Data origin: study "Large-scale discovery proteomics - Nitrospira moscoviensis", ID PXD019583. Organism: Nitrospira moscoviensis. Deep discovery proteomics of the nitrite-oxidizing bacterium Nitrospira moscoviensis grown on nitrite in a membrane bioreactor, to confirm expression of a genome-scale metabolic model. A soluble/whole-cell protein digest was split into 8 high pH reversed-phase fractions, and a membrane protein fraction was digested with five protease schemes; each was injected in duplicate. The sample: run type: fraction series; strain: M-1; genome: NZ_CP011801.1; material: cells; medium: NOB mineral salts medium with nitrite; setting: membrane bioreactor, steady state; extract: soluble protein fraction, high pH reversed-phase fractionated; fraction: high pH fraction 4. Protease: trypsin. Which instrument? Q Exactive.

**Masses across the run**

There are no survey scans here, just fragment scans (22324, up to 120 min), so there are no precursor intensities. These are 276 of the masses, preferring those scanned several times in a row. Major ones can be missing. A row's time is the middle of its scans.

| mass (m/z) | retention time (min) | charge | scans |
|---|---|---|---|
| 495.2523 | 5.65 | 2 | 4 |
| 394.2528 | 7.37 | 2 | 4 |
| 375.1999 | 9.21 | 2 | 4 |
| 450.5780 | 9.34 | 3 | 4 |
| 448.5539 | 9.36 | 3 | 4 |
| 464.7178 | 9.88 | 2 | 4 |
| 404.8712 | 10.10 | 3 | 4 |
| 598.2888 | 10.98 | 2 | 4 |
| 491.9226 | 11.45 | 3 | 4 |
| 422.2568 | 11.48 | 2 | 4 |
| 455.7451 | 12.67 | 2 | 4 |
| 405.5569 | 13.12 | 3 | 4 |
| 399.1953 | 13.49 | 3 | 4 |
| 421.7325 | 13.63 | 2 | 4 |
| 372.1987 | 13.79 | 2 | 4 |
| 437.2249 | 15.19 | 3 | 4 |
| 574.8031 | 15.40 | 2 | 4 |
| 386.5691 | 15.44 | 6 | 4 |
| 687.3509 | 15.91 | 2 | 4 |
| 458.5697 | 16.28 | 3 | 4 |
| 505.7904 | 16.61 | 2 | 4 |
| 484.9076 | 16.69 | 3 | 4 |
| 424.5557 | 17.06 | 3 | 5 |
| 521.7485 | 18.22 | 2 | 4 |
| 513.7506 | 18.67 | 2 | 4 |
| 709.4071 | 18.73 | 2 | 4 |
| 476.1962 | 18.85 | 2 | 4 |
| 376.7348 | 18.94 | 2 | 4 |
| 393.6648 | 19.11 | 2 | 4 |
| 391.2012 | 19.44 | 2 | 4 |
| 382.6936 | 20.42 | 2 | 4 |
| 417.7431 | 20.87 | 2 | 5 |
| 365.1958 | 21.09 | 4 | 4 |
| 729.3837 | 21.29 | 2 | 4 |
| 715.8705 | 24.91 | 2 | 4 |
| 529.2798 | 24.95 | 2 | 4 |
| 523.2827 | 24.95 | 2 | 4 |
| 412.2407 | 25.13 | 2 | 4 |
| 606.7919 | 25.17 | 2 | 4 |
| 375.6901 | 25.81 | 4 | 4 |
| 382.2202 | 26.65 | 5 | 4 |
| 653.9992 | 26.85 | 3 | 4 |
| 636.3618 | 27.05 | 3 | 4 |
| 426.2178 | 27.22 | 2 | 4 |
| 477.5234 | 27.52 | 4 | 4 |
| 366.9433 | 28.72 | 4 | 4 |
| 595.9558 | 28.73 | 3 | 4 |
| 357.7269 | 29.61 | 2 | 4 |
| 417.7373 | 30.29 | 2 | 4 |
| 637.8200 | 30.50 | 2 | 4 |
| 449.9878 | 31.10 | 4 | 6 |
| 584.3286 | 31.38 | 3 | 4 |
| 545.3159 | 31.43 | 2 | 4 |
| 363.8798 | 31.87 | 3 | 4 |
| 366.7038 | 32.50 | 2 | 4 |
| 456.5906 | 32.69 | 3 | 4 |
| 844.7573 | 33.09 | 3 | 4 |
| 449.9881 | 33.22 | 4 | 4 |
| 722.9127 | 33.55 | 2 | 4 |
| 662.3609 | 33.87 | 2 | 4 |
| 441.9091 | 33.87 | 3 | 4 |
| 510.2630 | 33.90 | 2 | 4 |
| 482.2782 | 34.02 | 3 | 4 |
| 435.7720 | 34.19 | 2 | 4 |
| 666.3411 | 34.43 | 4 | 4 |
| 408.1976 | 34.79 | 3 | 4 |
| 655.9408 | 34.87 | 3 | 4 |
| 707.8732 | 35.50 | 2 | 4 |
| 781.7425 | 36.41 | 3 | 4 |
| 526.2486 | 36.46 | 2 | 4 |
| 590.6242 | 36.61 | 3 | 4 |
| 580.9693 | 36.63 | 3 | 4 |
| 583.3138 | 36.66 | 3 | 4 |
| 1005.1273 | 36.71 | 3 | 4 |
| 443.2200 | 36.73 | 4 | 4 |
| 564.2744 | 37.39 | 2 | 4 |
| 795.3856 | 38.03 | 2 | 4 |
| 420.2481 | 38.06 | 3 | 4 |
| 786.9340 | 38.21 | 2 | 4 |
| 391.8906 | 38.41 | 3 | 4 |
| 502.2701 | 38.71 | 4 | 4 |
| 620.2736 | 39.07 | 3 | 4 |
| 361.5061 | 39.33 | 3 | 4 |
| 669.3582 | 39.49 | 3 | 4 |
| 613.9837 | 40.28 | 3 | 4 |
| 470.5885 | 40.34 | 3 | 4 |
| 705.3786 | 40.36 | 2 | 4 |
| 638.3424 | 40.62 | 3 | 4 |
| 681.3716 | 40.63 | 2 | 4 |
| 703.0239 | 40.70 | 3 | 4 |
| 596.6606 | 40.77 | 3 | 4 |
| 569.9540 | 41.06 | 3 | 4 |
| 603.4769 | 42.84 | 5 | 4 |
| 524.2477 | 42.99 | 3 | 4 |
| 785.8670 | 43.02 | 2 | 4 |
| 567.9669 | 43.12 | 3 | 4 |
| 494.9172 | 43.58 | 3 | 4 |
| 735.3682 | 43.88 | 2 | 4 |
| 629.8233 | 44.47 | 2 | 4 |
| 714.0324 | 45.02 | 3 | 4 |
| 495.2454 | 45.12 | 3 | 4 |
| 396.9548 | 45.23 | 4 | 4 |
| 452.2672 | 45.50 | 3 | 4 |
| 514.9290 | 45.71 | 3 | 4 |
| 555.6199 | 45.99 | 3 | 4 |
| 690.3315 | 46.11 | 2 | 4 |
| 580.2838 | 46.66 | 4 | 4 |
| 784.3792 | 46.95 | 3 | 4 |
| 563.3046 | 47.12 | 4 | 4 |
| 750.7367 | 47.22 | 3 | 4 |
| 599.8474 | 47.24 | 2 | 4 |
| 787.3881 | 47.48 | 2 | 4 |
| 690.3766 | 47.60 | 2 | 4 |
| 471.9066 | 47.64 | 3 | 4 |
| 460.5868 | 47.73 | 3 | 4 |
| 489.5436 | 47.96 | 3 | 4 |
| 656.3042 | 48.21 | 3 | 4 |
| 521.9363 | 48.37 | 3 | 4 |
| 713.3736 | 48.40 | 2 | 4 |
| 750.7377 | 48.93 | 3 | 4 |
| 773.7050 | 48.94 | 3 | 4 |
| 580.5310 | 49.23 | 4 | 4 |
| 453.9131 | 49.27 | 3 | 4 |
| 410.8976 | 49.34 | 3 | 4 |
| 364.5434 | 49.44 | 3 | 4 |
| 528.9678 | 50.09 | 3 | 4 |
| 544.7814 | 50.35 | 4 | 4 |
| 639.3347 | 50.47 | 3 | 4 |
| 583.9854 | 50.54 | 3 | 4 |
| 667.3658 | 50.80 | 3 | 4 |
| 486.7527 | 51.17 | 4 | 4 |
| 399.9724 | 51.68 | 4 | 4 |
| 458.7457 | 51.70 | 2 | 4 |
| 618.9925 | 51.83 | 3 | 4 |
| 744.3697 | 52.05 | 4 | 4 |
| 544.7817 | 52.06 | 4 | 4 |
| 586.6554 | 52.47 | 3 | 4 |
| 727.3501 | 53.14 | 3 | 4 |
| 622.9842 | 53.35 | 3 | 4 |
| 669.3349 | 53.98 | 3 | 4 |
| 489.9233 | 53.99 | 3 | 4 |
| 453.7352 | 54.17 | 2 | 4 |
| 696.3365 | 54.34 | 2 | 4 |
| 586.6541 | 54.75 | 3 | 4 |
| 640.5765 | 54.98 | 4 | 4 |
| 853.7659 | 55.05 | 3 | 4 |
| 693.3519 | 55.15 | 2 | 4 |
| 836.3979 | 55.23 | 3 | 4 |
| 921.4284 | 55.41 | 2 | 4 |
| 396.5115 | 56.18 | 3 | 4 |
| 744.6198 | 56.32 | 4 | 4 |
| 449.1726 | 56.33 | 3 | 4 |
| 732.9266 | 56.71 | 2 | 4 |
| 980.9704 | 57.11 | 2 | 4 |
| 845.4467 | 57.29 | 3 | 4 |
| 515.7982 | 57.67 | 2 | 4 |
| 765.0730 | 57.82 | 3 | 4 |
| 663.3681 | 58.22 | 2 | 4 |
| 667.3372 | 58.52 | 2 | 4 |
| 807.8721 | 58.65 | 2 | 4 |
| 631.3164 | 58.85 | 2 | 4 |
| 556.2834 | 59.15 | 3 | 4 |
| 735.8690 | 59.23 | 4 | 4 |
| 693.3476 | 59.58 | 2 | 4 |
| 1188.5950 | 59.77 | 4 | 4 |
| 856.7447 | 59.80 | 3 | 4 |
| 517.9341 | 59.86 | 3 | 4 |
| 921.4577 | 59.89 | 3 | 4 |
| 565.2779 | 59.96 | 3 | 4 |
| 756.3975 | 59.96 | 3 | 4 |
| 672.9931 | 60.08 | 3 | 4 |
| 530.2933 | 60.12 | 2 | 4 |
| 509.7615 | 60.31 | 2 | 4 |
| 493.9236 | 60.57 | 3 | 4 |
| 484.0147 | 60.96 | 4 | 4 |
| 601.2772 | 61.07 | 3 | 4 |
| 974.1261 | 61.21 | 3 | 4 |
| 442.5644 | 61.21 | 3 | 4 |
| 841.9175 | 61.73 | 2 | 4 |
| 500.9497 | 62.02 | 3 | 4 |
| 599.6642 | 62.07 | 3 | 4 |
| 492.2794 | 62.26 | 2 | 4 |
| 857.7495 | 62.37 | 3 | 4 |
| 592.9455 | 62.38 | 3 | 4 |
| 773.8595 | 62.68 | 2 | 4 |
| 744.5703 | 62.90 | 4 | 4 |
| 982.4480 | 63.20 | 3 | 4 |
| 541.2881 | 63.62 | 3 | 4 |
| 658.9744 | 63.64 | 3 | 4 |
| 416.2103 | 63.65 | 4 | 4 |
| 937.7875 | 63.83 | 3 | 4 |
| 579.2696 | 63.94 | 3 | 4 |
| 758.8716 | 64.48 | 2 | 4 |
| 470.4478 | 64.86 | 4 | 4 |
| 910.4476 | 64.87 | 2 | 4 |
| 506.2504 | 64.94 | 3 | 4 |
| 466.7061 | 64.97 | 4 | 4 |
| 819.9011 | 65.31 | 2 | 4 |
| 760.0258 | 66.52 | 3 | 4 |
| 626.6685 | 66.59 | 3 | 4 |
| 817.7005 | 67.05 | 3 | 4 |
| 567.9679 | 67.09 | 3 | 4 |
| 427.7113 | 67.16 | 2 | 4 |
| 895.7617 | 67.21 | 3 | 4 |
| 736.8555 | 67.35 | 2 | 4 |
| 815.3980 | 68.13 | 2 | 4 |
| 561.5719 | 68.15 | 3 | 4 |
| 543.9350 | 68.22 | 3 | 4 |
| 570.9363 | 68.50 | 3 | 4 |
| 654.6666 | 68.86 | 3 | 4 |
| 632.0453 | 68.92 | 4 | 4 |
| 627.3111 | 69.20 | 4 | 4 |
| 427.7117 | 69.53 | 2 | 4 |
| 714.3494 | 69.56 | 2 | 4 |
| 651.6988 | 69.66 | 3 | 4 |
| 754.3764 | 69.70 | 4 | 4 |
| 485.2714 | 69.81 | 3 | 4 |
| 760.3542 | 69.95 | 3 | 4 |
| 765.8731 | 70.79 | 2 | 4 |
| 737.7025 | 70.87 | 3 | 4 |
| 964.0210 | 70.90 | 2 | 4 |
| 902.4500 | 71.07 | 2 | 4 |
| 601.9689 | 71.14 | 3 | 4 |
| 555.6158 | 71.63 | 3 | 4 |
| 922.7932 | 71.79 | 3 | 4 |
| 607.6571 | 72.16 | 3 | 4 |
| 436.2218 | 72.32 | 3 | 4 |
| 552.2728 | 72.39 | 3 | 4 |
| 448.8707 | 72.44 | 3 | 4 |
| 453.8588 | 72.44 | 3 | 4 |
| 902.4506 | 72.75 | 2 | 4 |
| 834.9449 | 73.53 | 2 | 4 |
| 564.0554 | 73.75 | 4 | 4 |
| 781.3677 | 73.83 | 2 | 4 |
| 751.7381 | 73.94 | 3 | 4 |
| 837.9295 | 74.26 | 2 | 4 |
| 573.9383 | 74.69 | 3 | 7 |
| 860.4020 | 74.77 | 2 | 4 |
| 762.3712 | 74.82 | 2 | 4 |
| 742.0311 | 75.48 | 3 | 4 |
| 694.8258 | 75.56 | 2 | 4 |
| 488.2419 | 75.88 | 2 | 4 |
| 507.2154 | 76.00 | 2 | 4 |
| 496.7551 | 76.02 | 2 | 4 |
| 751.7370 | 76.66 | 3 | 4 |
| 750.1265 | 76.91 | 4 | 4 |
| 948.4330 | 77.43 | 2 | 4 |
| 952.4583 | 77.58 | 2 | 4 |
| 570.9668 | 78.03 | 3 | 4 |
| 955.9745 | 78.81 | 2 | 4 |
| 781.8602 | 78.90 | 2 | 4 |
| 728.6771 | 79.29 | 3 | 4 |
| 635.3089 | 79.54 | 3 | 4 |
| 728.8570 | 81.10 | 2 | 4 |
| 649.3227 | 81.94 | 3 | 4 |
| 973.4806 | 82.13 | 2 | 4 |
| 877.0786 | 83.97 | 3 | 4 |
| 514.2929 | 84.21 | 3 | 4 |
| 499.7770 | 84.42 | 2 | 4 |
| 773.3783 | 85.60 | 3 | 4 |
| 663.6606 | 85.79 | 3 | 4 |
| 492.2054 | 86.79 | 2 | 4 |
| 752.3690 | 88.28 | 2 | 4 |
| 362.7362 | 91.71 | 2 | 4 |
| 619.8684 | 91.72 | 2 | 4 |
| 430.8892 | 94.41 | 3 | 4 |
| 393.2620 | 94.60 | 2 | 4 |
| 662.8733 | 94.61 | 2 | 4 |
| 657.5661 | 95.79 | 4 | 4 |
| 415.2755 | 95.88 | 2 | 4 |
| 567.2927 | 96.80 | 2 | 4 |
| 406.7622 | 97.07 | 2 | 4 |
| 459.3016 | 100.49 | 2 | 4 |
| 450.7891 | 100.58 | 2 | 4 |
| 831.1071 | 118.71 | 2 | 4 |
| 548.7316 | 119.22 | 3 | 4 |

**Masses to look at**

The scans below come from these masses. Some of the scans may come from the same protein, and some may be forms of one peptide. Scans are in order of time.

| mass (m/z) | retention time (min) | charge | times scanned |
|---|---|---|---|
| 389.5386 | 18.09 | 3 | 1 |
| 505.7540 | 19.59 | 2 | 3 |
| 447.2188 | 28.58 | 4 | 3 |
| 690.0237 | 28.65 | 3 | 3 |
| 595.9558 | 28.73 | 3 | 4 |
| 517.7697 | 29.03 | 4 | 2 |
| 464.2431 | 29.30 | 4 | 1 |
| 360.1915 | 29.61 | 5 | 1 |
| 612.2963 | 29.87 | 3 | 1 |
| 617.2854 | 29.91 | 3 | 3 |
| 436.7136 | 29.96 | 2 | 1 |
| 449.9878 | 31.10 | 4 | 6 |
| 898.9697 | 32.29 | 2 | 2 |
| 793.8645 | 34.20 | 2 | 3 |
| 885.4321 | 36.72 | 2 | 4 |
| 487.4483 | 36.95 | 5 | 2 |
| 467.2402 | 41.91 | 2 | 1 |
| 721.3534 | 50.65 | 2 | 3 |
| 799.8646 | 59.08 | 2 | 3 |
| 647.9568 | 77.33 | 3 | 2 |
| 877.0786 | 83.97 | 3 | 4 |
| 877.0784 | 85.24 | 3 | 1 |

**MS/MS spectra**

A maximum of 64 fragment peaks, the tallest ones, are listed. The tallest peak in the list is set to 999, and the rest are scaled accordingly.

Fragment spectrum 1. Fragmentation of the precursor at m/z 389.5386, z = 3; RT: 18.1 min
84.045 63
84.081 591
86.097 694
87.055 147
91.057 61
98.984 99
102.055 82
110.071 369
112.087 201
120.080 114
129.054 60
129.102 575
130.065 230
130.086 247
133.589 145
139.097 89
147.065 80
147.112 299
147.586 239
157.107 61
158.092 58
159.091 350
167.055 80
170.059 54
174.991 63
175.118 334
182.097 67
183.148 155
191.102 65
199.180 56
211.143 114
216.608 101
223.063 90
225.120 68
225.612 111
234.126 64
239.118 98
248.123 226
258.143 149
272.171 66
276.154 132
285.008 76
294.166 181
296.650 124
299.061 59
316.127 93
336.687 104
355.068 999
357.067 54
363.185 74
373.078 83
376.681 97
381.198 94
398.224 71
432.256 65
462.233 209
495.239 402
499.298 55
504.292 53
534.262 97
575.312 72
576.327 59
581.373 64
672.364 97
Proposed sequence: RHSNPLWEK
Confidence in the match: 99%
Runners-up: none in contention
Protein: Putative Nitrite oxidoreductase, alpha subunit (NITMOv2_4538, A0A0K2GJY5)
Annotation: y1 = 147.112 | y2 = 276.154 | y3 = 462.233 | y4 = 575.312 | y5 = 672.364 | y5^2+ = 336.687 | b2 = 294.166 | b2^2+ = 147.586 | b3 = 381.198 | b3^2+ = 191.102 | b4 = 495.239 | b4^2+ = 248.123 | b5^2+ = 296.650 | y1-H2O = 129.102 | y1-NH3 = 130.086 | y2-H2O = 258.143 | b3-H2O = 363.185 | b3-H2O^2+ = 182.097 | b4-H2O^2+ = 239.118 | internal-PL-CO = 183.148 | internal-PL = 211.143 | internal-WE = 316.127 | imm E-H2O = 84.045 | imm K-NH3 = 84.081 | imm L/I = 86.097 | imm N = 87.055 | imm E = 102.055 | imm H = 110.071 | imm R-NH3 = 112.087 | imm W = 159.091

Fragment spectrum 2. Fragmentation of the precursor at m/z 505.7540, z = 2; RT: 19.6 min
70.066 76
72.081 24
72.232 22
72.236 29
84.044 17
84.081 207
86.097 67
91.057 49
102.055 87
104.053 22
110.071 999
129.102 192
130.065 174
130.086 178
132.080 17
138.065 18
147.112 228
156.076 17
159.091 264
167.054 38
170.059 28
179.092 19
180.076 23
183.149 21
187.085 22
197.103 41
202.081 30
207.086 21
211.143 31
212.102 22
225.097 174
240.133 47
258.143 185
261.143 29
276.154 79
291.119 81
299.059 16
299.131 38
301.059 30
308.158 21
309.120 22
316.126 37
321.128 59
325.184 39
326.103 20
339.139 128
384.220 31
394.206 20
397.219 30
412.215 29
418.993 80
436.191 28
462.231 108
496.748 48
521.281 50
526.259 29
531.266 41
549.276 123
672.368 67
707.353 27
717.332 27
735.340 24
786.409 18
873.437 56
Compared with scan 1, the neutral mass is about 156.10 Da lighter. The peaks in common include scan 1's y1, y2, y3 and y5. Shifted by that mass: scan 1's b3 to 225.097 (b2 here), b4 to 339.139 (b3 here).
Proposed sequence: HSNPLWEK
Confidence in the match: 99%
Runners-up: none in contention
Protein: Putative Nitrite oxidoreductase, alpha subunit (NITMOv2_4538, A0A0K2GJY5)
Annotation: y1 = 147.112 | y2 = 276.154 | y3 = 462.231 | y5 = 672.368 | y6 = 786.409 | y7 = 873.437 | b2 = 225.097 | b3 = 339.139 | b4 = 436.191 | b5 = 549.276 | y1-H2O = 129.102 | y1-NH3 = 130.086 | y2-H2O = 258.143 | b2-H2O = 207.086 | b3-H2O = 321.128 | b5-H2O = 531.266 | a2 = 197.103 | a5 = 521.281 | precursor-H2O^2+ = 496.748 | internal-PL-CO = 183.149 | internal-SN = 202.081 | internal-PL = 211.143 | internal-NP = 212.102 | internal-SNP = 299.131 | internal-WE = 316.126 | internal-NPL = 325.184 | internal-PLW = 397.219 | internal-SNPL = 412.215 | internal-PLWE = 526.259 | imm P = 70.066 | imm E-H2O = 84.044 | imm K-NH3 = 84.081 | imm L/I = 86.097 | imm E = 102.055 | imm H = 110.071 | imm W = 159.091

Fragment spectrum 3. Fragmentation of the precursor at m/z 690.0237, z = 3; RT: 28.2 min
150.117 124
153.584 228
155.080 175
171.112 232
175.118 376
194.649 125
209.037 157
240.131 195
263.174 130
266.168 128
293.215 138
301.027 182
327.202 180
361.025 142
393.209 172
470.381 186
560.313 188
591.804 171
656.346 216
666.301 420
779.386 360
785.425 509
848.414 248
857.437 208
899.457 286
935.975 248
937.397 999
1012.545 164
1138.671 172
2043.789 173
Proposed sequence: TPGVGEHQLHINPQAAKDR
Confidence in the match: 90%
Runners-up: none in contention
Protein: Putative Nitrite oxidoreductase, alpha subunit (NITMOv2_4538, A0A0K2GJY5)
Annotation: y1 = 175.118 | y5 = 560.313 | y7 = 785.425 | y7^2+ = 393.209 | y8 = 899.457 | y9 = 1012.545 | y15^2+ = 857.437 | a2 = 171.112

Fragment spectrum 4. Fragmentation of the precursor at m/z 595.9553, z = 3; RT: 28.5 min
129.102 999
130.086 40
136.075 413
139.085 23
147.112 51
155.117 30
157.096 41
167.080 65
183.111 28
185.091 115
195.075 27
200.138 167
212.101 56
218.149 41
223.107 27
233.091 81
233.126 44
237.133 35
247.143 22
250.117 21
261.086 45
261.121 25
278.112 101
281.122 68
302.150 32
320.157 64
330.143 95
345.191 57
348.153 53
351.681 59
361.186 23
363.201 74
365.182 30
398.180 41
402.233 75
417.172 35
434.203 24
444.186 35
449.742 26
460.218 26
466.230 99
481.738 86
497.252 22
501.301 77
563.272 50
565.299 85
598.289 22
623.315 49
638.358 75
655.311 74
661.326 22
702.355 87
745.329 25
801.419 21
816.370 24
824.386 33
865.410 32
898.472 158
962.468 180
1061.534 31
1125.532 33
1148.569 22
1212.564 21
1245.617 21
Proposed sequence: AKYNPSYPYHVTM(+15.99)AK
Confidence in the match: 99%
Runners-up: none in contention
Protein: Putative Nitrite oxidoreductase, alpha subunit (NITMOv2_4538, A0A0K2GJY5)
Annotation: y1 = 147.112 | y2 = 218.149 | y3 = 365.182 | y4 = 466.230 | y5 = 565.299 | y6 = 702.355 | y6^2+ = 351.681 | y7 = 865.410 | y8 = 962.468 | y8^2+ = 481.738 | y9 = 1125.532 | y9^2+ = 563.272 | y10 = 1212.564 | y11^2+ = 655.311 | b2 = 200.138 | b3 = 363.201 | b6 = 661.326 | b7 = 824.386 | y1-H2O = 129.102 | y1-NH3 = 130.086 | y3-NH3 = 348.153 | y4-CH4SO = 402.233 | y5-CH4SO = 501.301 | y6-CH4SO = 638.358 | y7-CH4SO = 801.419 | y8-CH4SO = 898.472 | y8-CH4SO^2+ = 449.742 | y9-CH4SO = 1061.534 | y10-CH4SO = 1148.569 | y11-CH4SO = 1245.617 | y11-CH4SO^2+ = 623.315 | b2-NH3 = 183.111 | b3-H2O = 345.191 | b4-NH3 = 460.218 | internal-PYH = 398.180 | internal-PSYPYH = 745.329 | imm Y = 136.075

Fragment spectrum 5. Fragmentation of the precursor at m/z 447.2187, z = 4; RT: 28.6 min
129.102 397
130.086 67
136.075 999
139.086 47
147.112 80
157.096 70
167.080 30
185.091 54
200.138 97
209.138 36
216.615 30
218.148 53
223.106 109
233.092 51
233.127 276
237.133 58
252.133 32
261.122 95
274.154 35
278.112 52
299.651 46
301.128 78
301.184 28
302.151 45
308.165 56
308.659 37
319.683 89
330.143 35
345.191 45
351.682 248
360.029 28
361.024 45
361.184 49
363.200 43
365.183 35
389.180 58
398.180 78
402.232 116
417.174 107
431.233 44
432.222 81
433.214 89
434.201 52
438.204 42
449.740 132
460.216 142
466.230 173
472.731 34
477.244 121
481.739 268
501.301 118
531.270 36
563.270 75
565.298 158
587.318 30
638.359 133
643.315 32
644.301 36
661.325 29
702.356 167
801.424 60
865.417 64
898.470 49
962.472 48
Same neutral mass as scan 4, in a different charge state and at about the same time. Recurring here: scan 4's y4, y5, y6, y6^2+, y7, y8, y8^2+ and y9^2+.
Proposed sequence: AKYNPSYPYHVTM(+15.99)AK
Confidence in the match: 99%
Runners-up: none in contention
Protein: Putative Nitrite oxidoreductase, alpha subunit (NITMOv2_4538, A0A0K2GJY5)
Annotation: y1 = 147.112 | y2 = 218.148 | y3 = 365.183 | y4 = 466.230 | y5 = 565.298 | y6 = 702.356 | y6^2+ = 351.682 | y7 = 865.417 | y7^2+ = 433.214 | y8 = 962.472 | y8^2+ = 481.739 | y9^2+ = 563.270 | b2 = 200.138 | b3 = 363.200 | b4 = 477.244 | b6 = 661.325 | y1-H2O = 129.102 | y1-NH3 = 130.086 | y3-CH4SO = 301.184 | y4-CH4SO = 402.232 | y5-CH4SO = 501.301 | y6-CH4SO = 638.359 | y6-CH4SO^2+ = 319.683 | y7-CH4SO = 801.424 | y8-CH4SO = 898.470 | y8-CH4SO^2+ = 449.740 | y8-H2O^2+ = 472.731 | y9-CH4SO^2+ = 531.270 | b3-H2O = 345.191 | b4-NH3 = 460.216 | b6-H2O = 643.315 | b6-NH3 = 644.301 | internal-PS-CO = 157.096 | internal-PS-H2O = 167.080 | internal-PS = 185.091 | internal-HV-CO = 209.138 | internal-YP-CO = 233.127 | internal-HV = 237.133 | internal-YP = 261.122 | internal-YN = 278.112 | internal-YH = 301.128 | internal-PYH = 398.180 | imm Y = 136.075

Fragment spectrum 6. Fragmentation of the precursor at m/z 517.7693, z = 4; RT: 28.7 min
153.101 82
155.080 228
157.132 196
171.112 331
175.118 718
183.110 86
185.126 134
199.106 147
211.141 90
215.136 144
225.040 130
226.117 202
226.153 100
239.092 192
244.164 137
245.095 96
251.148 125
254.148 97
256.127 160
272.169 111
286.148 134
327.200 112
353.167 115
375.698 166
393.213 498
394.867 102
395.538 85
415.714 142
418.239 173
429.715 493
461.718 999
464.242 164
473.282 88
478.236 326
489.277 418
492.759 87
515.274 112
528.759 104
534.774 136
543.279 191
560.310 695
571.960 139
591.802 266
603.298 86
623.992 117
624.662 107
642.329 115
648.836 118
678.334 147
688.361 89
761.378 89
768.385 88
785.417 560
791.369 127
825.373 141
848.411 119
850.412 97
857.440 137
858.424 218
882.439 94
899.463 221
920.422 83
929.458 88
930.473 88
Same neutral mass as scan 3, in a different charge state and at about the same time. Recurring here: that scan's y1, y5, y7, y7^2+, y8 and y15^2+.
Proposed sequence: TPGVGEHQLHINPQAAKDR
Confidence in the match: 99%
Runners-up: none in contention
Protein: Putative Nitrite oxidoreductase, alpha subunit (NITMOv2_4538, A0A0K2GJY5)
Annotation: y1 = 175.118 | y3 = 418.239 | y4 = 489.277 | y5 = 560.310 | y6 = 688.361 | y7 = 785.417 | y7^2+ = 393.213 | y8 = 899.463 | y15^2+ = 857.440 | y15^3+ = 571.960 | y17^3+ = 623.992 | b2 = 199.106 | b3 = 256.127 | b10^2+ = 528.759 | b12^2+ = 642.329 | y5-NH3 = 543.279 | y7-NH3 = 768.385 | y8-NH3 = 882.439 | a2 = 171.112 | internal-PG = 155.080 | internal-PQ = 226.117 | internal-LH = 251.148 | internal-PGV = 254.148

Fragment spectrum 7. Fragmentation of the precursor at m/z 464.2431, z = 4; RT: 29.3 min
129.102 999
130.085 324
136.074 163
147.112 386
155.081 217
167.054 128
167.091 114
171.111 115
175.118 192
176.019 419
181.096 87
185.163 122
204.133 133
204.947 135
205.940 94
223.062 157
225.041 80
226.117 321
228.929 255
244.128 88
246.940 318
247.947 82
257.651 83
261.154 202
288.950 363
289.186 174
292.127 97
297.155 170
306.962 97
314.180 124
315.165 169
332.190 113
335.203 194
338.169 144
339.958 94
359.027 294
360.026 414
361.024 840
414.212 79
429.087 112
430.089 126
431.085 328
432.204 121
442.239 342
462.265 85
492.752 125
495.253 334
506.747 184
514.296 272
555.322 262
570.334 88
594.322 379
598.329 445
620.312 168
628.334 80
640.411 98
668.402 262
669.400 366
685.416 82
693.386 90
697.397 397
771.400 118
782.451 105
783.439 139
Proposed sequence: TPGVGEH(+57.02)QLHINPQAAK
Confidence in the match: 20%
Runners-up: TPGVGEHQLH(+57.02)INPQAAK [15%]
Protein: Putative Nitrite oxidoreductase, alpha subunit (NITMOv2_4538, A0A0K2GJY5), if the peptide is right
Annotation for the leading candidate: y1 = 147.112 | y3 = 289.186 | y5 = 514.296 | y5^2+ = 257.651 | y6 = 628.334 | b8^2+ = 432.204 | y1-H2O = 129.102 | y1-NH3 = 130.085 | b2-H2O = 181.096 | a2 = 171.111

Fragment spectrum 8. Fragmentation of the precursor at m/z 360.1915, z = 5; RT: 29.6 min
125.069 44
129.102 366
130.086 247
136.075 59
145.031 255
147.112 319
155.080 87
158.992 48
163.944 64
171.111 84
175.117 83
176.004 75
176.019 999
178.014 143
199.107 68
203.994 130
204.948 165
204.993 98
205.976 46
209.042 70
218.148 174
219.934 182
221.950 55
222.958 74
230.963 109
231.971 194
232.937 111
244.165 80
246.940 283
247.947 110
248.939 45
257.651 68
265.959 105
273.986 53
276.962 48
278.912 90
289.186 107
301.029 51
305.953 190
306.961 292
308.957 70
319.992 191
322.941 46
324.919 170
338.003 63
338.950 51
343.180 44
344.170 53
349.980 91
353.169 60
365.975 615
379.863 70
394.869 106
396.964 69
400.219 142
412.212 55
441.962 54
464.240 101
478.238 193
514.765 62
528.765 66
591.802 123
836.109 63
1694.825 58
Relative to scan 6, this peptide measures about 271.13 Da lighter. Shared peaks include that scan's b2 and b10^2+. Moved by the same mass, divided by the ion's charge: that scan's y3 to 147.112 (y1 here), y4 to 218.148 (y2 here), y5 to 289.186 (y3 here), y7^2+ to 257.651 (y5^2+ here).
Proposed sequence: TPGVGEHQLHINPQAAK
Confidence in the match: 90%
Runners-up: none in contention
Protein: Putative Nitrite oxidoreductase, alpha subunit (NITMOv2_4538, A0A0K2GJY5)
Annotation: y1 = 147.112 | y2 = 218.148 | y3 = 289.186 | y5^2+ = 257.651 | b2 = 199.107 | b5 = 412.212 | b10^2+ = 528.765 | y1-H2O = 129.102 | y1-NH3 = 130.086 | y4-NH3 = 400.219 | a2 = 171.111

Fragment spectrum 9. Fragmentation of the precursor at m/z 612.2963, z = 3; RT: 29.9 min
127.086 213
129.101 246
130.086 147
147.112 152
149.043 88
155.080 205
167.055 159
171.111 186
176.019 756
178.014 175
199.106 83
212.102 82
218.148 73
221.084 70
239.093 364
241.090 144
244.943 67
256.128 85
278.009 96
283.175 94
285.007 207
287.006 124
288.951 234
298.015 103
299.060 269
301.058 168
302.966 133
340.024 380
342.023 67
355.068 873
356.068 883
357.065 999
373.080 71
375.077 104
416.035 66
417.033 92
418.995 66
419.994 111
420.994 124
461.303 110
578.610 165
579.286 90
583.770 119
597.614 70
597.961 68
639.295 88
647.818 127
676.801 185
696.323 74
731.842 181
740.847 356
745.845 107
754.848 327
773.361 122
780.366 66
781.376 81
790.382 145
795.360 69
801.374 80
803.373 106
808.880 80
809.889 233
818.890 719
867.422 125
Proposed sequence: no reliable match

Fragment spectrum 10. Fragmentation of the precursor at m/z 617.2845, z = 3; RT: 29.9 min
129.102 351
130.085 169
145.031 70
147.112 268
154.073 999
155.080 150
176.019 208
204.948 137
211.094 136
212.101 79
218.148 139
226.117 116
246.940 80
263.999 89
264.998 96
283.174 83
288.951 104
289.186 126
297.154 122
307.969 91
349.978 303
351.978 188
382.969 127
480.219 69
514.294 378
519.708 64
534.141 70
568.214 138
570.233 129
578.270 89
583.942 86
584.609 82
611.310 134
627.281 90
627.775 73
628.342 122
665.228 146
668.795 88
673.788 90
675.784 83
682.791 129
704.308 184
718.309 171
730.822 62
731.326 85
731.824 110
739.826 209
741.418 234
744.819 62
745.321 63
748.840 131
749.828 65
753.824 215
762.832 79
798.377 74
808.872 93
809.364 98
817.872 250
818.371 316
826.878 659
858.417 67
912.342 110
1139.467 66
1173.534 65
Proposed sequence: TPGVGEHQLHINPQAAK plus an iron(III) ion in place of three protons (+52.911 Da), site not determined
Confidence in the match: 40%
Runners-up: none in contention
Protein: Putative Nitrite oxidoreductase, alpha subunit (NITMOv2_4538, A0A0K2GJY5), if the peptide is right
Annotation: y1 = 147.112 | y2 = 218.148 | y3 = 289.186 | y5 = 514.294 | y6 = 628.342 | y7 = 741.418 | b12^2+ = 668.795 | y1-H2O = 129.102 | y1-NH3 = 130.085 | y6-NH3 = 611.310 | y13-NH3^2+ = 739.826 | y15-NH3^2+ = 817.872 | internal-PQA = 297.154 | y15-NH3^2+ isotope = 818.371

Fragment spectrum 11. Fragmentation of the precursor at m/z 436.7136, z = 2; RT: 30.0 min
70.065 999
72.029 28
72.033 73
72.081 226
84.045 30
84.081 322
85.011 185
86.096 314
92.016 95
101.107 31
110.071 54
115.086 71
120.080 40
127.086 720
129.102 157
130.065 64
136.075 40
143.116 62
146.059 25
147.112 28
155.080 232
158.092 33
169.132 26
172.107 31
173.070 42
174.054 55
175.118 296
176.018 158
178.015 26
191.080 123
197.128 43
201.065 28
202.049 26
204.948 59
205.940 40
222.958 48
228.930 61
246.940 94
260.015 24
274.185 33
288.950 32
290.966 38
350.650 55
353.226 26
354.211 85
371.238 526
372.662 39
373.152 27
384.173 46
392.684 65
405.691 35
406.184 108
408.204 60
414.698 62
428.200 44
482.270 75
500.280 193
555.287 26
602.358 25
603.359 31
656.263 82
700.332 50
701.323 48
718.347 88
Proposed sequence: GPW(+31.99)EPVR
Confidence in the match: 90%
Runners-up: none in contention
Protein: Putative Nitrite oxidoreductase, alpha subunit (NITMOv2_4538, A0A0K2GJY5)
Annotation: y1 = 175.118 | y2 = 274.185 | y3 = 371.238 | y4 = 500.280 | y5 = 718.347 | y6^2+ = 408.204 | b2 = 155.080 | b3 = 373.152 | y1-NH3 = 158.092 | y3-H2O = 353.226 | y3-NH3 = 354.211 | y4-H2O = 482.270 | y5-H2O = 700.332 | y5-NH3 = 701.323 | a2 = 127.086 | precursor-NH3^2+ = 428.200 | internal-PV-CO = 169.132 | internal-PV = 197.128 | imm P = 70.065 | imm V = 72.081 | imm E-H2O = 84.045

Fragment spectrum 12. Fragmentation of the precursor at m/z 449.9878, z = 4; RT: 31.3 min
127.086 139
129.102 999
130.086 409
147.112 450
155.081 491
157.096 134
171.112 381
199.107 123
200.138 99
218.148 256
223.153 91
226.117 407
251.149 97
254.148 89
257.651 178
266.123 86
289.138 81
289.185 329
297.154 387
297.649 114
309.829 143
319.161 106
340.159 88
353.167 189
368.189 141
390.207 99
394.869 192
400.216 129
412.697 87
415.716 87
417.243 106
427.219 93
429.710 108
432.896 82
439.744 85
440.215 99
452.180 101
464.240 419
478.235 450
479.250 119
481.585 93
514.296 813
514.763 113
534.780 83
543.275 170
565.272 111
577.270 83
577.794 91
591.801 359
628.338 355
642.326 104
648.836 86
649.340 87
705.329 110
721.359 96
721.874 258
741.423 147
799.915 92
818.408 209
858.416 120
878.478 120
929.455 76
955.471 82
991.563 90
Same neutral mass as scan 8, in a different charge state, but 2 min later. Shared peaks include that scan's b2, y1, y2, y3 and y5^2+.
Proposed sequence: TPGVGEHQLHINPQAAK
Confidence in the match: 99%
Runners-up: none in contention
Protein: Putative Nitrite oxidoreductase, alpha subunit (NITMOv2_4538, A0A0K2GJY5)
Annotation: y1 = 147.112 | y2 = 218.148 | y3 = 289.185 | y4 = 417.243 | y5 = 514.296 | y5^2+ = 257.651 | y6 = 628.338 | y7 = 741.423 | y8 = 878.478 | y8^2+ = 439.744 | y9 = 991.563 | y13^2+ = 721.874 | y13^3+ = 481.585 | y15^2+ = 799.915 | b2 = 199.107 | b12^2+ = 642.326 | y1-H2O = 129.102 | y1-NH3 = 130.086 | y2-H2O = 200.138 | y4-NH3 = 400.216 | a2 = 171.112 | internal-PGV = 254.148 | internal-PQA = 297.154 | internal-NPQ = 340.159 | internal-PQAA = 368.189 | internal-PGVGE = 440.215 | internal-PGVGEH = 577.270

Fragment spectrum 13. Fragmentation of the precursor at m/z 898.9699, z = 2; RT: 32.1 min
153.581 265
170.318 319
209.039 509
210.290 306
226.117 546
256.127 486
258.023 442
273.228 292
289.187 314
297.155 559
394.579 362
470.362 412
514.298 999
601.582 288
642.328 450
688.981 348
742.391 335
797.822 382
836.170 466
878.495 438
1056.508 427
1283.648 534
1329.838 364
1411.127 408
The same neutral mass as scan 12, at another charge. The peaks in common include that scan's b12^2+, y3 and y5.
Proposed sequence: TPGVGEHQLHINPQAAK
Confidence in the match: 90%
Runners-up: none in contention
Protein: Putative Nitrite oxidoreductase, alpha subunit (NITMOv2_4538, A0A0K2GJY5)
Annotation: y3 = 289.187 | y5 = 514.298 | b3 = 256.127 | b12 = 1283.648 | b12^2+ = 642.328 | internal-PQA = 297.155

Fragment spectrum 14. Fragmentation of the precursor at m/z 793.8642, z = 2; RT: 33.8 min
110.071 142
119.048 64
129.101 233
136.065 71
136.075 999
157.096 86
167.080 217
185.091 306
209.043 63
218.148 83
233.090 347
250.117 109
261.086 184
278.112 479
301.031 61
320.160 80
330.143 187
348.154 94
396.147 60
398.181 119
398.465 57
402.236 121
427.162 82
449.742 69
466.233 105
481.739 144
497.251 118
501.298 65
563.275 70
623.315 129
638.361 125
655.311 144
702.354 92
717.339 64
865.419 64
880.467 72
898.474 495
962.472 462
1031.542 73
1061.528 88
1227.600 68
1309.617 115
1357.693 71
Against scan 4, this peptide measures about 199.13 Da lighter. Shared peaks include scan 4's y2, y4, y6, y7, y8, y8^2+, y9^2+ and y11^2+.
Proposed sequence: YNPSYPYHVTM(+15.99)AK
Confidence in the match: 99%
Runners-up: none in contention
Protein: Putative Nitrite oxidoreductase, alpha subunit (NITMOv2_4538, A0A0K2GJY5)
Annotation: y2 = 218.148 | y4 = 466.233 | y6 = 702.354 | y7 = 865.419 | y8 = 962.472 | y8^2+ = 481.739 | y9^2+ = 563.275 | y11 = 1309.617 | y11^2+ = 655.311 | b2 = 278.112 | y1-H2O = 129.101 | y3-NH3 = 348.154 | y4-CH4SO = 402.236 | y5-CH4SO = 501.298 | y6-CH4SO = 638.361 | y8-CH4SO = 898.474 | y8-CH4SO^2+ = 449.742 | y11-CH4SO^2+ = 623.315 | b2-NH3 = 261.086 | a2 = 250.117 | internal-PS-CO = 157.096 | internal-PS-H2O = 167.080 | internal-PS = 185.091 | internal-PYH = 398.181 | internal-PYHV = 497.251 | imm H = 110.071 | imm Y = 136.075

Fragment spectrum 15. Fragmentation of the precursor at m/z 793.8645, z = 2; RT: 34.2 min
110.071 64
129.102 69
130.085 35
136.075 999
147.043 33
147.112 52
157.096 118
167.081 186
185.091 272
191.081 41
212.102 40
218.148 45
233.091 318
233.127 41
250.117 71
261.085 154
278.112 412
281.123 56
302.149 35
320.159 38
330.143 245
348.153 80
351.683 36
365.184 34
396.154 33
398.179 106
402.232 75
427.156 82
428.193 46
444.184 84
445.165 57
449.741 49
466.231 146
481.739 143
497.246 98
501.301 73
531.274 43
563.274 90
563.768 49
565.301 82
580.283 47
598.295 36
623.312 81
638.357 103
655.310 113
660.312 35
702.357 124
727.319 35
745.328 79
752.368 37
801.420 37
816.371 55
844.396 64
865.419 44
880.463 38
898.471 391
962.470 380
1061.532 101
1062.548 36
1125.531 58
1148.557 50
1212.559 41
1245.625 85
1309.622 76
The same precursor as scan 14 and at about the same time. Shared peaks include scan 14's y4, y6, y7, y8, y8^2+, y9^2+, y11 and y11^2+.
Proposed sequence: YNPSYPYHVTM(+15.99)AK
Confidence in the match: 99%
Runners-up: none in contention
Protein: Putative Nitrite oxidoreductase, alpha subunit (NITMOv2_4538, A0A0K2GJY5)
Annotation: y1 = 147.112 | y2 = 218.148 | y3 = 365.184 | y4 = 466.231 | y5 = 565.301 | y6 = 702.357 | y6^2+ = 351.683 | y7 = 865.419 | y8 = 962.470 | y8^2+ = 481.739 | y9 = 1125.531 | y9^2+ = 563.274 | y10 = 1212.559 | y11 = 1309.622 | y11^2+ = 655.310 | b2 = 278.112 | y1-H2O = 129.102 | y1-NH3 = 130.085 | y3-NH3 = 348.153 | y4-CH4SO = 402.232 | y5-CH4SO = 501.301 | y6-CH4SO = 638.357 | y7-CH4SO = 801.420 | y8-CH4SO = 898.471 | y8-CH4SO^2+ = 449.741 | y9-CH4SO = 1061.532 | y9-CH4SO^2+ = 531.274 | y11-CH4SO = 1245.625 | y11-CH4SO^2+ = 623.312 | b2-NH3 = 261.085 | b4-H2O = 444.184 | b4-NH3 = 445.165 | a2 = 250.117 | internal-PS-CO = 157.096 | internal-PS-H2O = 167.081 | internal-PS = 185.091 | internal-NP = 212.102 | internal-PYH = 398.179 | internal-PYHV = 497.246 | internal-PYHVT = 598.295 | internal-PSYPYH = 745.328 | imm H = 110.071 | imm Y = 136.075

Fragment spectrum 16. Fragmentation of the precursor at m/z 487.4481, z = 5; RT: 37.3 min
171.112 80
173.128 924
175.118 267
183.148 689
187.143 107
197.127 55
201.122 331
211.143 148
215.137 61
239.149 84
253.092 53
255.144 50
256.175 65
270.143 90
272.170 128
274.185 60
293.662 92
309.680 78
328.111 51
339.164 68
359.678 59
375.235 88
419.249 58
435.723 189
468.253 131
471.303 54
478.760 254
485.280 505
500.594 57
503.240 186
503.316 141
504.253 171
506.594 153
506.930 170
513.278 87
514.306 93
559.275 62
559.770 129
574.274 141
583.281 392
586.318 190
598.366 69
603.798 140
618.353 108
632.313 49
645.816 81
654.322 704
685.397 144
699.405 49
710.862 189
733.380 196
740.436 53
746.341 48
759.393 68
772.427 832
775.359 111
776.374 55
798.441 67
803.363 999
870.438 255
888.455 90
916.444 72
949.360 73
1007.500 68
Proposed sequence: VRPDDYGIPITAQHHDDKTVR
Confidence in the match: 99%
Runners-up: none in contention
Protein: Putative Nitrite oxidoreductase, alpha subunit (NITMOv2_4538, A0A0K2GJY5)
Annotation: y1 = 175.118 | y2 = 274.185 | y3 = 375.235 | y5 = 618.353 | y5^2+ = 309.680 | y6 = 733.380 | y7 = 870.438 | y7^2+ = 435.723 | y8 = 1007.500 | y8^2+ = 504.253 | y10^2+ = 603.798 | y11^2+ = 654.322 | y12^2+ = 710.862 | y13^2+ = 759.393 | y13^3+ = 506.594 | b2 = 256.175 | b4 = 468.253 | b5 = 583.281 | b6 = 746.341 | b7 = 803.363 | b8 = 916.444 | y9-H2O^2+ = 559.275 | y9-NH3^2+ = 559.770 | b2-NH3 = 239.149 | a8 = 888.455 | internal-GI = 171.112 | internal-TV-CO = 173.128 | internal-IP-CO = 183.148 | internal-IT-CO = 187.143 | internal-IT-H2O = 197.127 | internal-TV = 201.122 | internal-IP = 211.143 | internal-IT = 215.137 | internal-HD = 253.092 | internal-PDD = 328.111 | y13^3+ isotope = 506.930

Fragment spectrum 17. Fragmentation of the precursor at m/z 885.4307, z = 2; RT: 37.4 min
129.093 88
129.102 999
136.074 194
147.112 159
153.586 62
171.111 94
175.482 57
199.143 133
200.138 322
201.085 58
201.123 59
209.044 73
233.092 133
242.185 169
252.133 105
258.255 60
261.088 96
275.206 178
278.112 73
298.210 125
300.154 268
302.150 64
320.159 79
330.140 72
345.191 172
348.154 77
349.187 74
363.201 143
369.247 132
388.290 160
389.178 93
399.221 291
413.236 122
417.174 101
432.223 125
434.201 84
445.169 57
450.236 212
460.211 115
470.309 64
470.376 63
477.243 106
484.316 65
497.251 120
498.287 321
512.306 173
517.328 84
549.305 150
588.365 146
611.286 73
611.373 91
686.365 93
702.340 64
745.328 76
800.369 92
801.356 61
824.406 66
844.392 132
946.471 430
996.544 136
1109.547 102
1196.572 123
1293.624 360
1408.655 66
Relative to scan 4, this peptide measures about 16.00 Da lighter. Shared peaks include that scan's b2, b3 and y1. Shifted by that mass: scan 4's y3 to 349.187, y4 to 450.236, y5 to 549.305, y6 to 686.365, y8 to 946.471.
Proposed sequence: AKYNPSYPYHVTMAK
Confidence in the match: 99%
Runners-up: none in contention
Protein: Putative Nitrite oxidoreductase, alpha subunit (NITMOv2_4538, A0A0K2GJY5)
Annotation: y1 = 147.112 | y3 = 349.187 | y4 = 450.236 | y5 = 549.305 | y6 = 686.365 | y8 = 946.471 | y9 = 1109.547 | y10 = 1196.572 | y11 = 1293.624 | b2 = 200.138 | b3 = 363.201 | b4 = 477.243 | b10^2+ = 611.286 | y1-H2O = 129.102 | y2-NH3 = 201.123 | y4-H2O = 432.223 | b3-H2O = 345.191 | b12-H2O^2+ = 702.340 | internal-PSY = 348.154 | internal-PYHV = 497.251 | internal-PSYPYH = 745.328 | imm Y = 136.074

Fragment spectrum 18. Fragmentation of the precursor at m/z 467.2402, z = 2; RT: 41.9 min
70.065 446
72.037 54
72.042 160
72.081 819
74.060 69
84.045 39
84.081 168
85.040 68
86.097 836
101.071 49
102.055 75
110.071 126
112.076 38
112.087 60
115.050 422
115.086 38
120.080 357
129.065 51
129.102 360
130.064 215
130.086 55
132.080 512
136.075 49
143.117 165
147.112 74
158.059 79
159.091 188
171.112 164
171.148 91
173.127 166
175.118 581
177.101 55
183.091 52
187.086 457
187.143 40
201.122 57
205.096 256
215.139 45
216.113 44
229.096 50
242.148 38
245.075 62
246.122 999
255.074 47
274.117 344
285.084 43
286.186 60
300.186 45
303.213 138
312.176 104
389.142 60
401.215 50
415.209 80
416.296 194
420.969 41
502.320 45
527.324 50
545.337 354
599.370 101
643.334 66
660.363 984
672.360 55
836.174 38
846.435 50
Proposed sequence: SWDEIKR
Confidence in the match: 99%
Runners-up: none in contention
Protein: Putative Nitrite oxidoreductase, alpha subunit (NITMOv2_4538, A0A0K2GJY5)
Annotation: y1 = 175.118 | y2 = 303.213 | y3 = 416.296 | y4 = 545.337 | y5 = 660.363 | y6 = 846.435 | b2 = 274.117 | b3 = 389.142 | y2-NH3 = 286.186 | y4-H2O = 527.324 | y5-NH3 = 643.334 | y6-NH3^2+ = 415.209 | a2 = 246.122 | internal-DE = 245.075 | imm E-H2O = 84.045 | imm K-NH3 = 84.081 | imm L/I = 86.097 | imm E = 102.055 | imm R-NH3 = 112.087 | imm W = 159.091

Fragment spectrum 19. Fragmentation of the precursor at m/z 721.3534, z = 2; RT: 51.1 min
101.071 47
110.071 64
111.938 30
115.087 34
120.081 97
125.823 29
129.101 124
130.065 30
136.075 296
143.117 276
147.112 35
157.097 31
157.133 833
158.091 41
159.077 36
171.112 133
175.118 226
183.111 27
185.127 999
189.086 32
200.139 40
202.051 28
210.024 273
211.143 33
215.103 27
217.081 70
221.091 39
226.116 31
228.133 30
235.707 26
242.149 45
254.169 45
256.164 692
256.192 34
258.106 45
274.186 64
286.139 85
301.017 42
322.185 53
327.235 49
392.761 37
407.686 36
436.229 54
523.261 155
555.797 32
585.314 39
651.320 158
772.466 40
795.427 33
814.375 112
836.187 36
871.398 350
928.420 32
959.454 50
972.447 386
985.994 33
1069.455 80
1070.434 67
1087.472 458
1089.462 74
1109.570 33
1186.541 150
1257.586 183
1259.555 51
Proposed sequence: AIAVDTGYQSNFR
Confidence in the match: 99%
Runners-up: none in contention
Protein: Putative Nitrite oxidoreductase, alpha subunit (NITMOv2_4538, A0A0K2GJY5)
Annotation: y1 = 175.118 | y2 = 322.185 | y3 = 436.229 | y4 = 523.261 | y5 = 651.320 | y6 = 814.375 | y7 = 871.398 | y8 = 972.447 | y9 = 1087.472 | y10 = 1186.541 | y11 = 1257.586 | b2 = 185.127 | b3 = 256.164 | y1-NH3 = 158.091 | y9-H2O = 1069.455 | y9-NH3 = 1070.434 | a2 = 157.133 | internal-AV-CO = 143.117 | internal-TG = 159.077 | internal-AV = 171.112 | internal-DT-CO = 189.086 | internal-VD = 215.103 | internal-DT = 217.081 | internal-GY = 221.091 | internal-AVD = 286.139 | imm Q = 101.071 | imm F = 120.081 | imm Y = 136.075

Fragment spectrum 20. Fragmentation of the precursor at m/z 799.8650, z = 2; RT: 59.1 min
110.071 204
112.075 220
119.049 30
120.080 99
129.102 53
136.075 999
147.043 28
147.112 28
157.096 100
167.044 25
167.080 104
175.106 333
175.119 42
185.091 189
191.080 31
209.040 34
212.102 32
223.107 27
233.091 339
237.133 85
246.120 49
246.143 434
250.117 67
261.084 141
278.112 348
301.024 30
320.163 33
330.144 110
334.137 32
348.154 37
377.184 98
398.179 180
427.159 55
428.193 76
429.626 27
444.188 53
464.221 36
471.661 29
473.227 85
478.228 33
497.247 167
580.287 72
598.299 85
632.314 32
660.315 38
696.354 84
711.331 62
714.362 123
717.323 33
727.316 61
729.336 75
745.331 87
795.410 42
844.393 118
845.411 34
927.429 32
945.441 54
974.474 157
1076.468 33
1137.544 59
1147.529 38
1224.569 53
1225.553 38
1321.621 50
Proposed sequence: no confident match

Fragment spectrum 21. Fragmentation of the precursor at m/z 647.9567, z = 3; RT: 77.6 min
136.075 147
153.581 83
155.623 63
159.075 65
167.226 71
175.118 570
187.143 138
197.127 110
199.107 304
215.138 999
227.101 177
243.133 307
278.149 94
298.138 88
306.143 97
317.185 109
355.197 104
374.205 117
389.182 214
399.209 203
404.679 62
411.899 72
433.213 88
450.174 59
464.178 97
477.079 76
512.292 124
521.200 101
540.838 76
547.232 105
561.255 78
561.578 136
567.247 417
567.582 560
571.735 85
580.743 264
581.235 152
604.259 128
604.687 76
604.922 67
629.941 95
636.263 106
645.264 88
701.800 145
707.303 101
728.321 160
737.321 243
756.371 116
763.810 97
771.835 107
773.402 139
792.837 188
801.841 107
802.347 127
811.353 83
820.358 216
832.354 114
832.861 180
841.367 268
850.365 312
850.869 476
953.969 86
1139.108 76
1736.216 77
Proposed sequence: IEPEAIEYGENFISHR plus a calcium ion in place of two protons (+37.947 Da), site not determined
Confidence in the match: 90%
Runners-up: none in contention
Protein: Putative Nitrite oxidoreductase, alpha subunit (NITMOv2_4538, A0A0K2GJY5)
Annotation: y1 = 175.118 | y3 = 399.209 | y4 = 512.292 | y6 = 773.402 | y9^2+ = 580.743 | y10^2+ = 645.264 | y11^2+ = 701.800 | y12^2+ = 737.321 | y13^2+ = 801.841 | y14^2+ = 850.365 | y14^3+ = 567.247 | b2 = 243.133 | y6-NH3 = 756.371 | y9-H2O^2+ = 571.735 | y10-H2O^2+ = 636.263 | y12-H2O^2+ = 728.321 | y13-H2O^2+ = 792.837 | y14-H2O^2+ = 841.367 | a2 = 215.138 | internal-EP-CO = 199.107 | internal-EP = 227.101 | internal-PEA = 298.138 | imm Y = 136.075 | y14^3+ isotope = 567.582 | y13^2+ isotope = 802.347 | y14^2+ isotope = 850.869

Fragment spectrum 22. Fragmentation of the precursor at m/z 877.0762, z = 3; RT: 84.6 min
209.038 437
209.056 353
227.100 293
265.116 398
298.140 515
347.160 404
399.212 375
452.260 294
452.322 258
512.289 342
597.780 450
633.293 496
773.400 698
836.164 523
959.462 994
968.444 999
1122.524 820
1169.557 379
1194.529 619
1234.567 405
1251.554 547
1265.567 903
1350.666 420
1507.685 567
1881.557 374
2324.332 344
Against scan 21, this peptide measures about 687.36 Da heavier. Shared peaks include that scan's y3, y4 and y6.
Proposed sequence: YENYRIEPEAIEYGENFISHR
Confidence in the match: 90%
Runners-up: none in contention
Protein: Putative Nitrite oxidoreductase, alpha subunit (NITMOv2_4538, A0A0K2GJY5)
Annotation: y3 = 399.212 | y4 = 512.289 | y6 = 773.400 | y8 = 959.462 | y9 = 1122.524 | y10 = 1251.554 | b7 = 968.444 | b9 = 1194.529 | b9^2+ = 597.780 | b10 = 1265.567 | b10^2+ = 633.293 | b12 = 1507.685 | y10-NH3 = 1234.567 | a2 = 265.116 | internal-EP = 227.100 | internal-PEA = 298.140

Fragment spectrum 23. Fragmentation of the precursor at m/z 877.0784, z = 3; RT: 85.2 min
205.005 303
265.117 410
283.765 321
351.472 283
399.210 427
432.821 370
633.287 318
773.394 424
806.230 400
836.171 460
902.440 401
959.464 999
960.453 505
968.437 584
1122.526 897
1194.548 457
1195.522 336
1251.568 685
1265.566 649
The same precursor as scan 22. Recurring here: that scan's b9, b10, b10^2+, y3, y6, y8, y9 and y10.
Proposed sequence: YENYRIEPEAIEYGENFISHR
Confidence in the match: 90%
Runners-up: none in contention
Protein: Putative Nitrite oxidoreductase, alpha subunit (NITMOv2_4538, A0A0K2GJY5)
Annotation: y3 = 399.210 | y6 = 773.394 | y7 = 902.440 | y8 = 959.464 | y9 = 1122.526 | y10 = 1251.568 | b7 = 968.437 | b9 = 1194.548 | b10 = 1265.566 | b10^2+ = 633.287 | a2 = 265.117

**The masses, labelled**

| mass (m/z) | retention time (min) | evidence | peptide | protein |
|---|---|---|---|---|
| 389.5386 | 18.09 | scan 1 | RHSNPLWEK | Putative Nitrite oxidoreductase, alpha subunit (A0A0K2GJY5) |
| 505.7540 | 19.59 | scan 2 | HSNPLWEK | Putative Nitrite oxidoreductase, alpha subunit (A0A0K2GJY5) |
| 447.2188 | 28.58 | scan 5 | AKYNPSYPYHVTM(+15.99)AK | Putative Nitrite oxidoreductase, alpha subunit (A0A0K2GJY5) |
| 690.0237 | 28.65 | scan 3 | TPGVGEHQLHINPQAAKDR | Putative Nitrite oxidoreductase, alpha subunit (A0A0K2GJY5) |
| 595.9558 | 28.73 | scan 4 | AKYNPSYPYHVTM(+15.99)AK | Putative Nitrite oxidoreductase, alpha subunit (A0A0K2GJY5) |
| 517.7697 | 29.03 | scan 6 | TPGVGEHQLHINPQAAKDR | Putative Nitrite oxidoreductase, alpha subunit (A0A0K2GJY5) |
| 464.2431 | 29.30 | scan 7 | TPGVGEH(+57.02)QLHINPQAAK (only a guess) | Putative Nitrite oxidoreductase, alpha subunit (A0A0K2GJY5), if the peptide is right |
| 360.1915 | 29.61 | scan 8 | TPGVGEHQLHINPQAAK | Putative Nitrite oxidoreductase, alpha subunit (A0A0K2GJY5) |
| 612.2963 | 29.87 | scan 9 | unassigned | - |
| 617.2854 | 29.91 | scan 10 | TPGVGEHQLHINPQAAK + an iron(III) ion in place of three protons (+52.911 Da) (site open) (only a guess) | Putative Nitrite oxidoreductase, alpha subunit (A0A0K2GJY5), if the peptide is right |
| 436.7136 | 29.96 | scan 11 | GPW(+31.99)EPVR | Putative Nitrite oxidoreductase, alpha subunit (A0A0K2GJY5) |
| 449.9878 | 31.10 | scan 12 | TPGVGEHQLHINPQAAK | Putative Nitrite oxidoreductase, alpha subunit (A0A0K2GJY5) |
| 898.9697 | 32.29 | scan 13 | TPGVGEHQLHINPQAAK | Putative Nitrite oxidoreductase, alpha subunit (A0A0K2GJY5) |
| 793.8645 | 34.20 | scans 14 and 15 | YNPSYPYHVTM(+15.99)AK | Putative Nitrite oxidoreductase, alpha subunit (A0A0K2GJY5) |
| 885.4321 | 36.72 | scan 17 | AKYNPSYPYHVTMAK | Putative Nitrite oxidoreductase, alpha subunit (A0A0K2GJY5) |
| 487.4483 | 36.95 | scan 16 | VRPDDYGIPITAQHHDDKTVR | Putative Nitrite oxidoreductase, alpha subunit (A0A0K2GJY5) |
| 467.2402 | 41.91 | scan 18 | SWDEIKR | Putative Nitrite oxidoreductase, alpha subunit (A0A0K2GJY5) |
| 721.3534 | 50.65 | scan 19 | AIAVDTGYQSNFR | Putative Nitrite oxidoreductase, alpha subunit (A0A0K2GJY5) |
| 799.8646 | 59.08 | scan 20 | unassigned | - |
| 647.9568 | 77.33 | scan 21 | IEPEAIEYGENFISHR, carrying a calcium ion in place of two protons (+37.947 Da) at an undetermined site | Putative Nitrite oxidoreductase, alpha subunit (A0A0K2GJY5) |
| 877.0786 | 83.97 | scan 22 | YENYRIEPEAIEYGENFISHR | Putative Nitrite oxidoreductase, alpha subunit (A0A0K2GJY5) |
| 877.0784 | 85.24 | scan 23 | YENYRIEPEAIEYGENFISHR | Putative Nitrite oxidoreductase, alpha subunit (A0A0K2GJY5) |

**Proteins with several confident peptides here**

- Scans 1, 2, 3, 4, 5, 6, 8, 11, 12, 13, 14, 15, 16, 17, 18, 19, 21, 22 and 23: 12 peptides of Putative Nitrite oxidoreductase, alpha subunit (NITMOv2_4538, A0A0K2GJY5). These scans cover residues 824-844, 864-884, 889-903, 945-963, 1001-1015, 1037-1049 and 1114-1120 of its 1145 residues. Scans 7 and 10 may belong here too.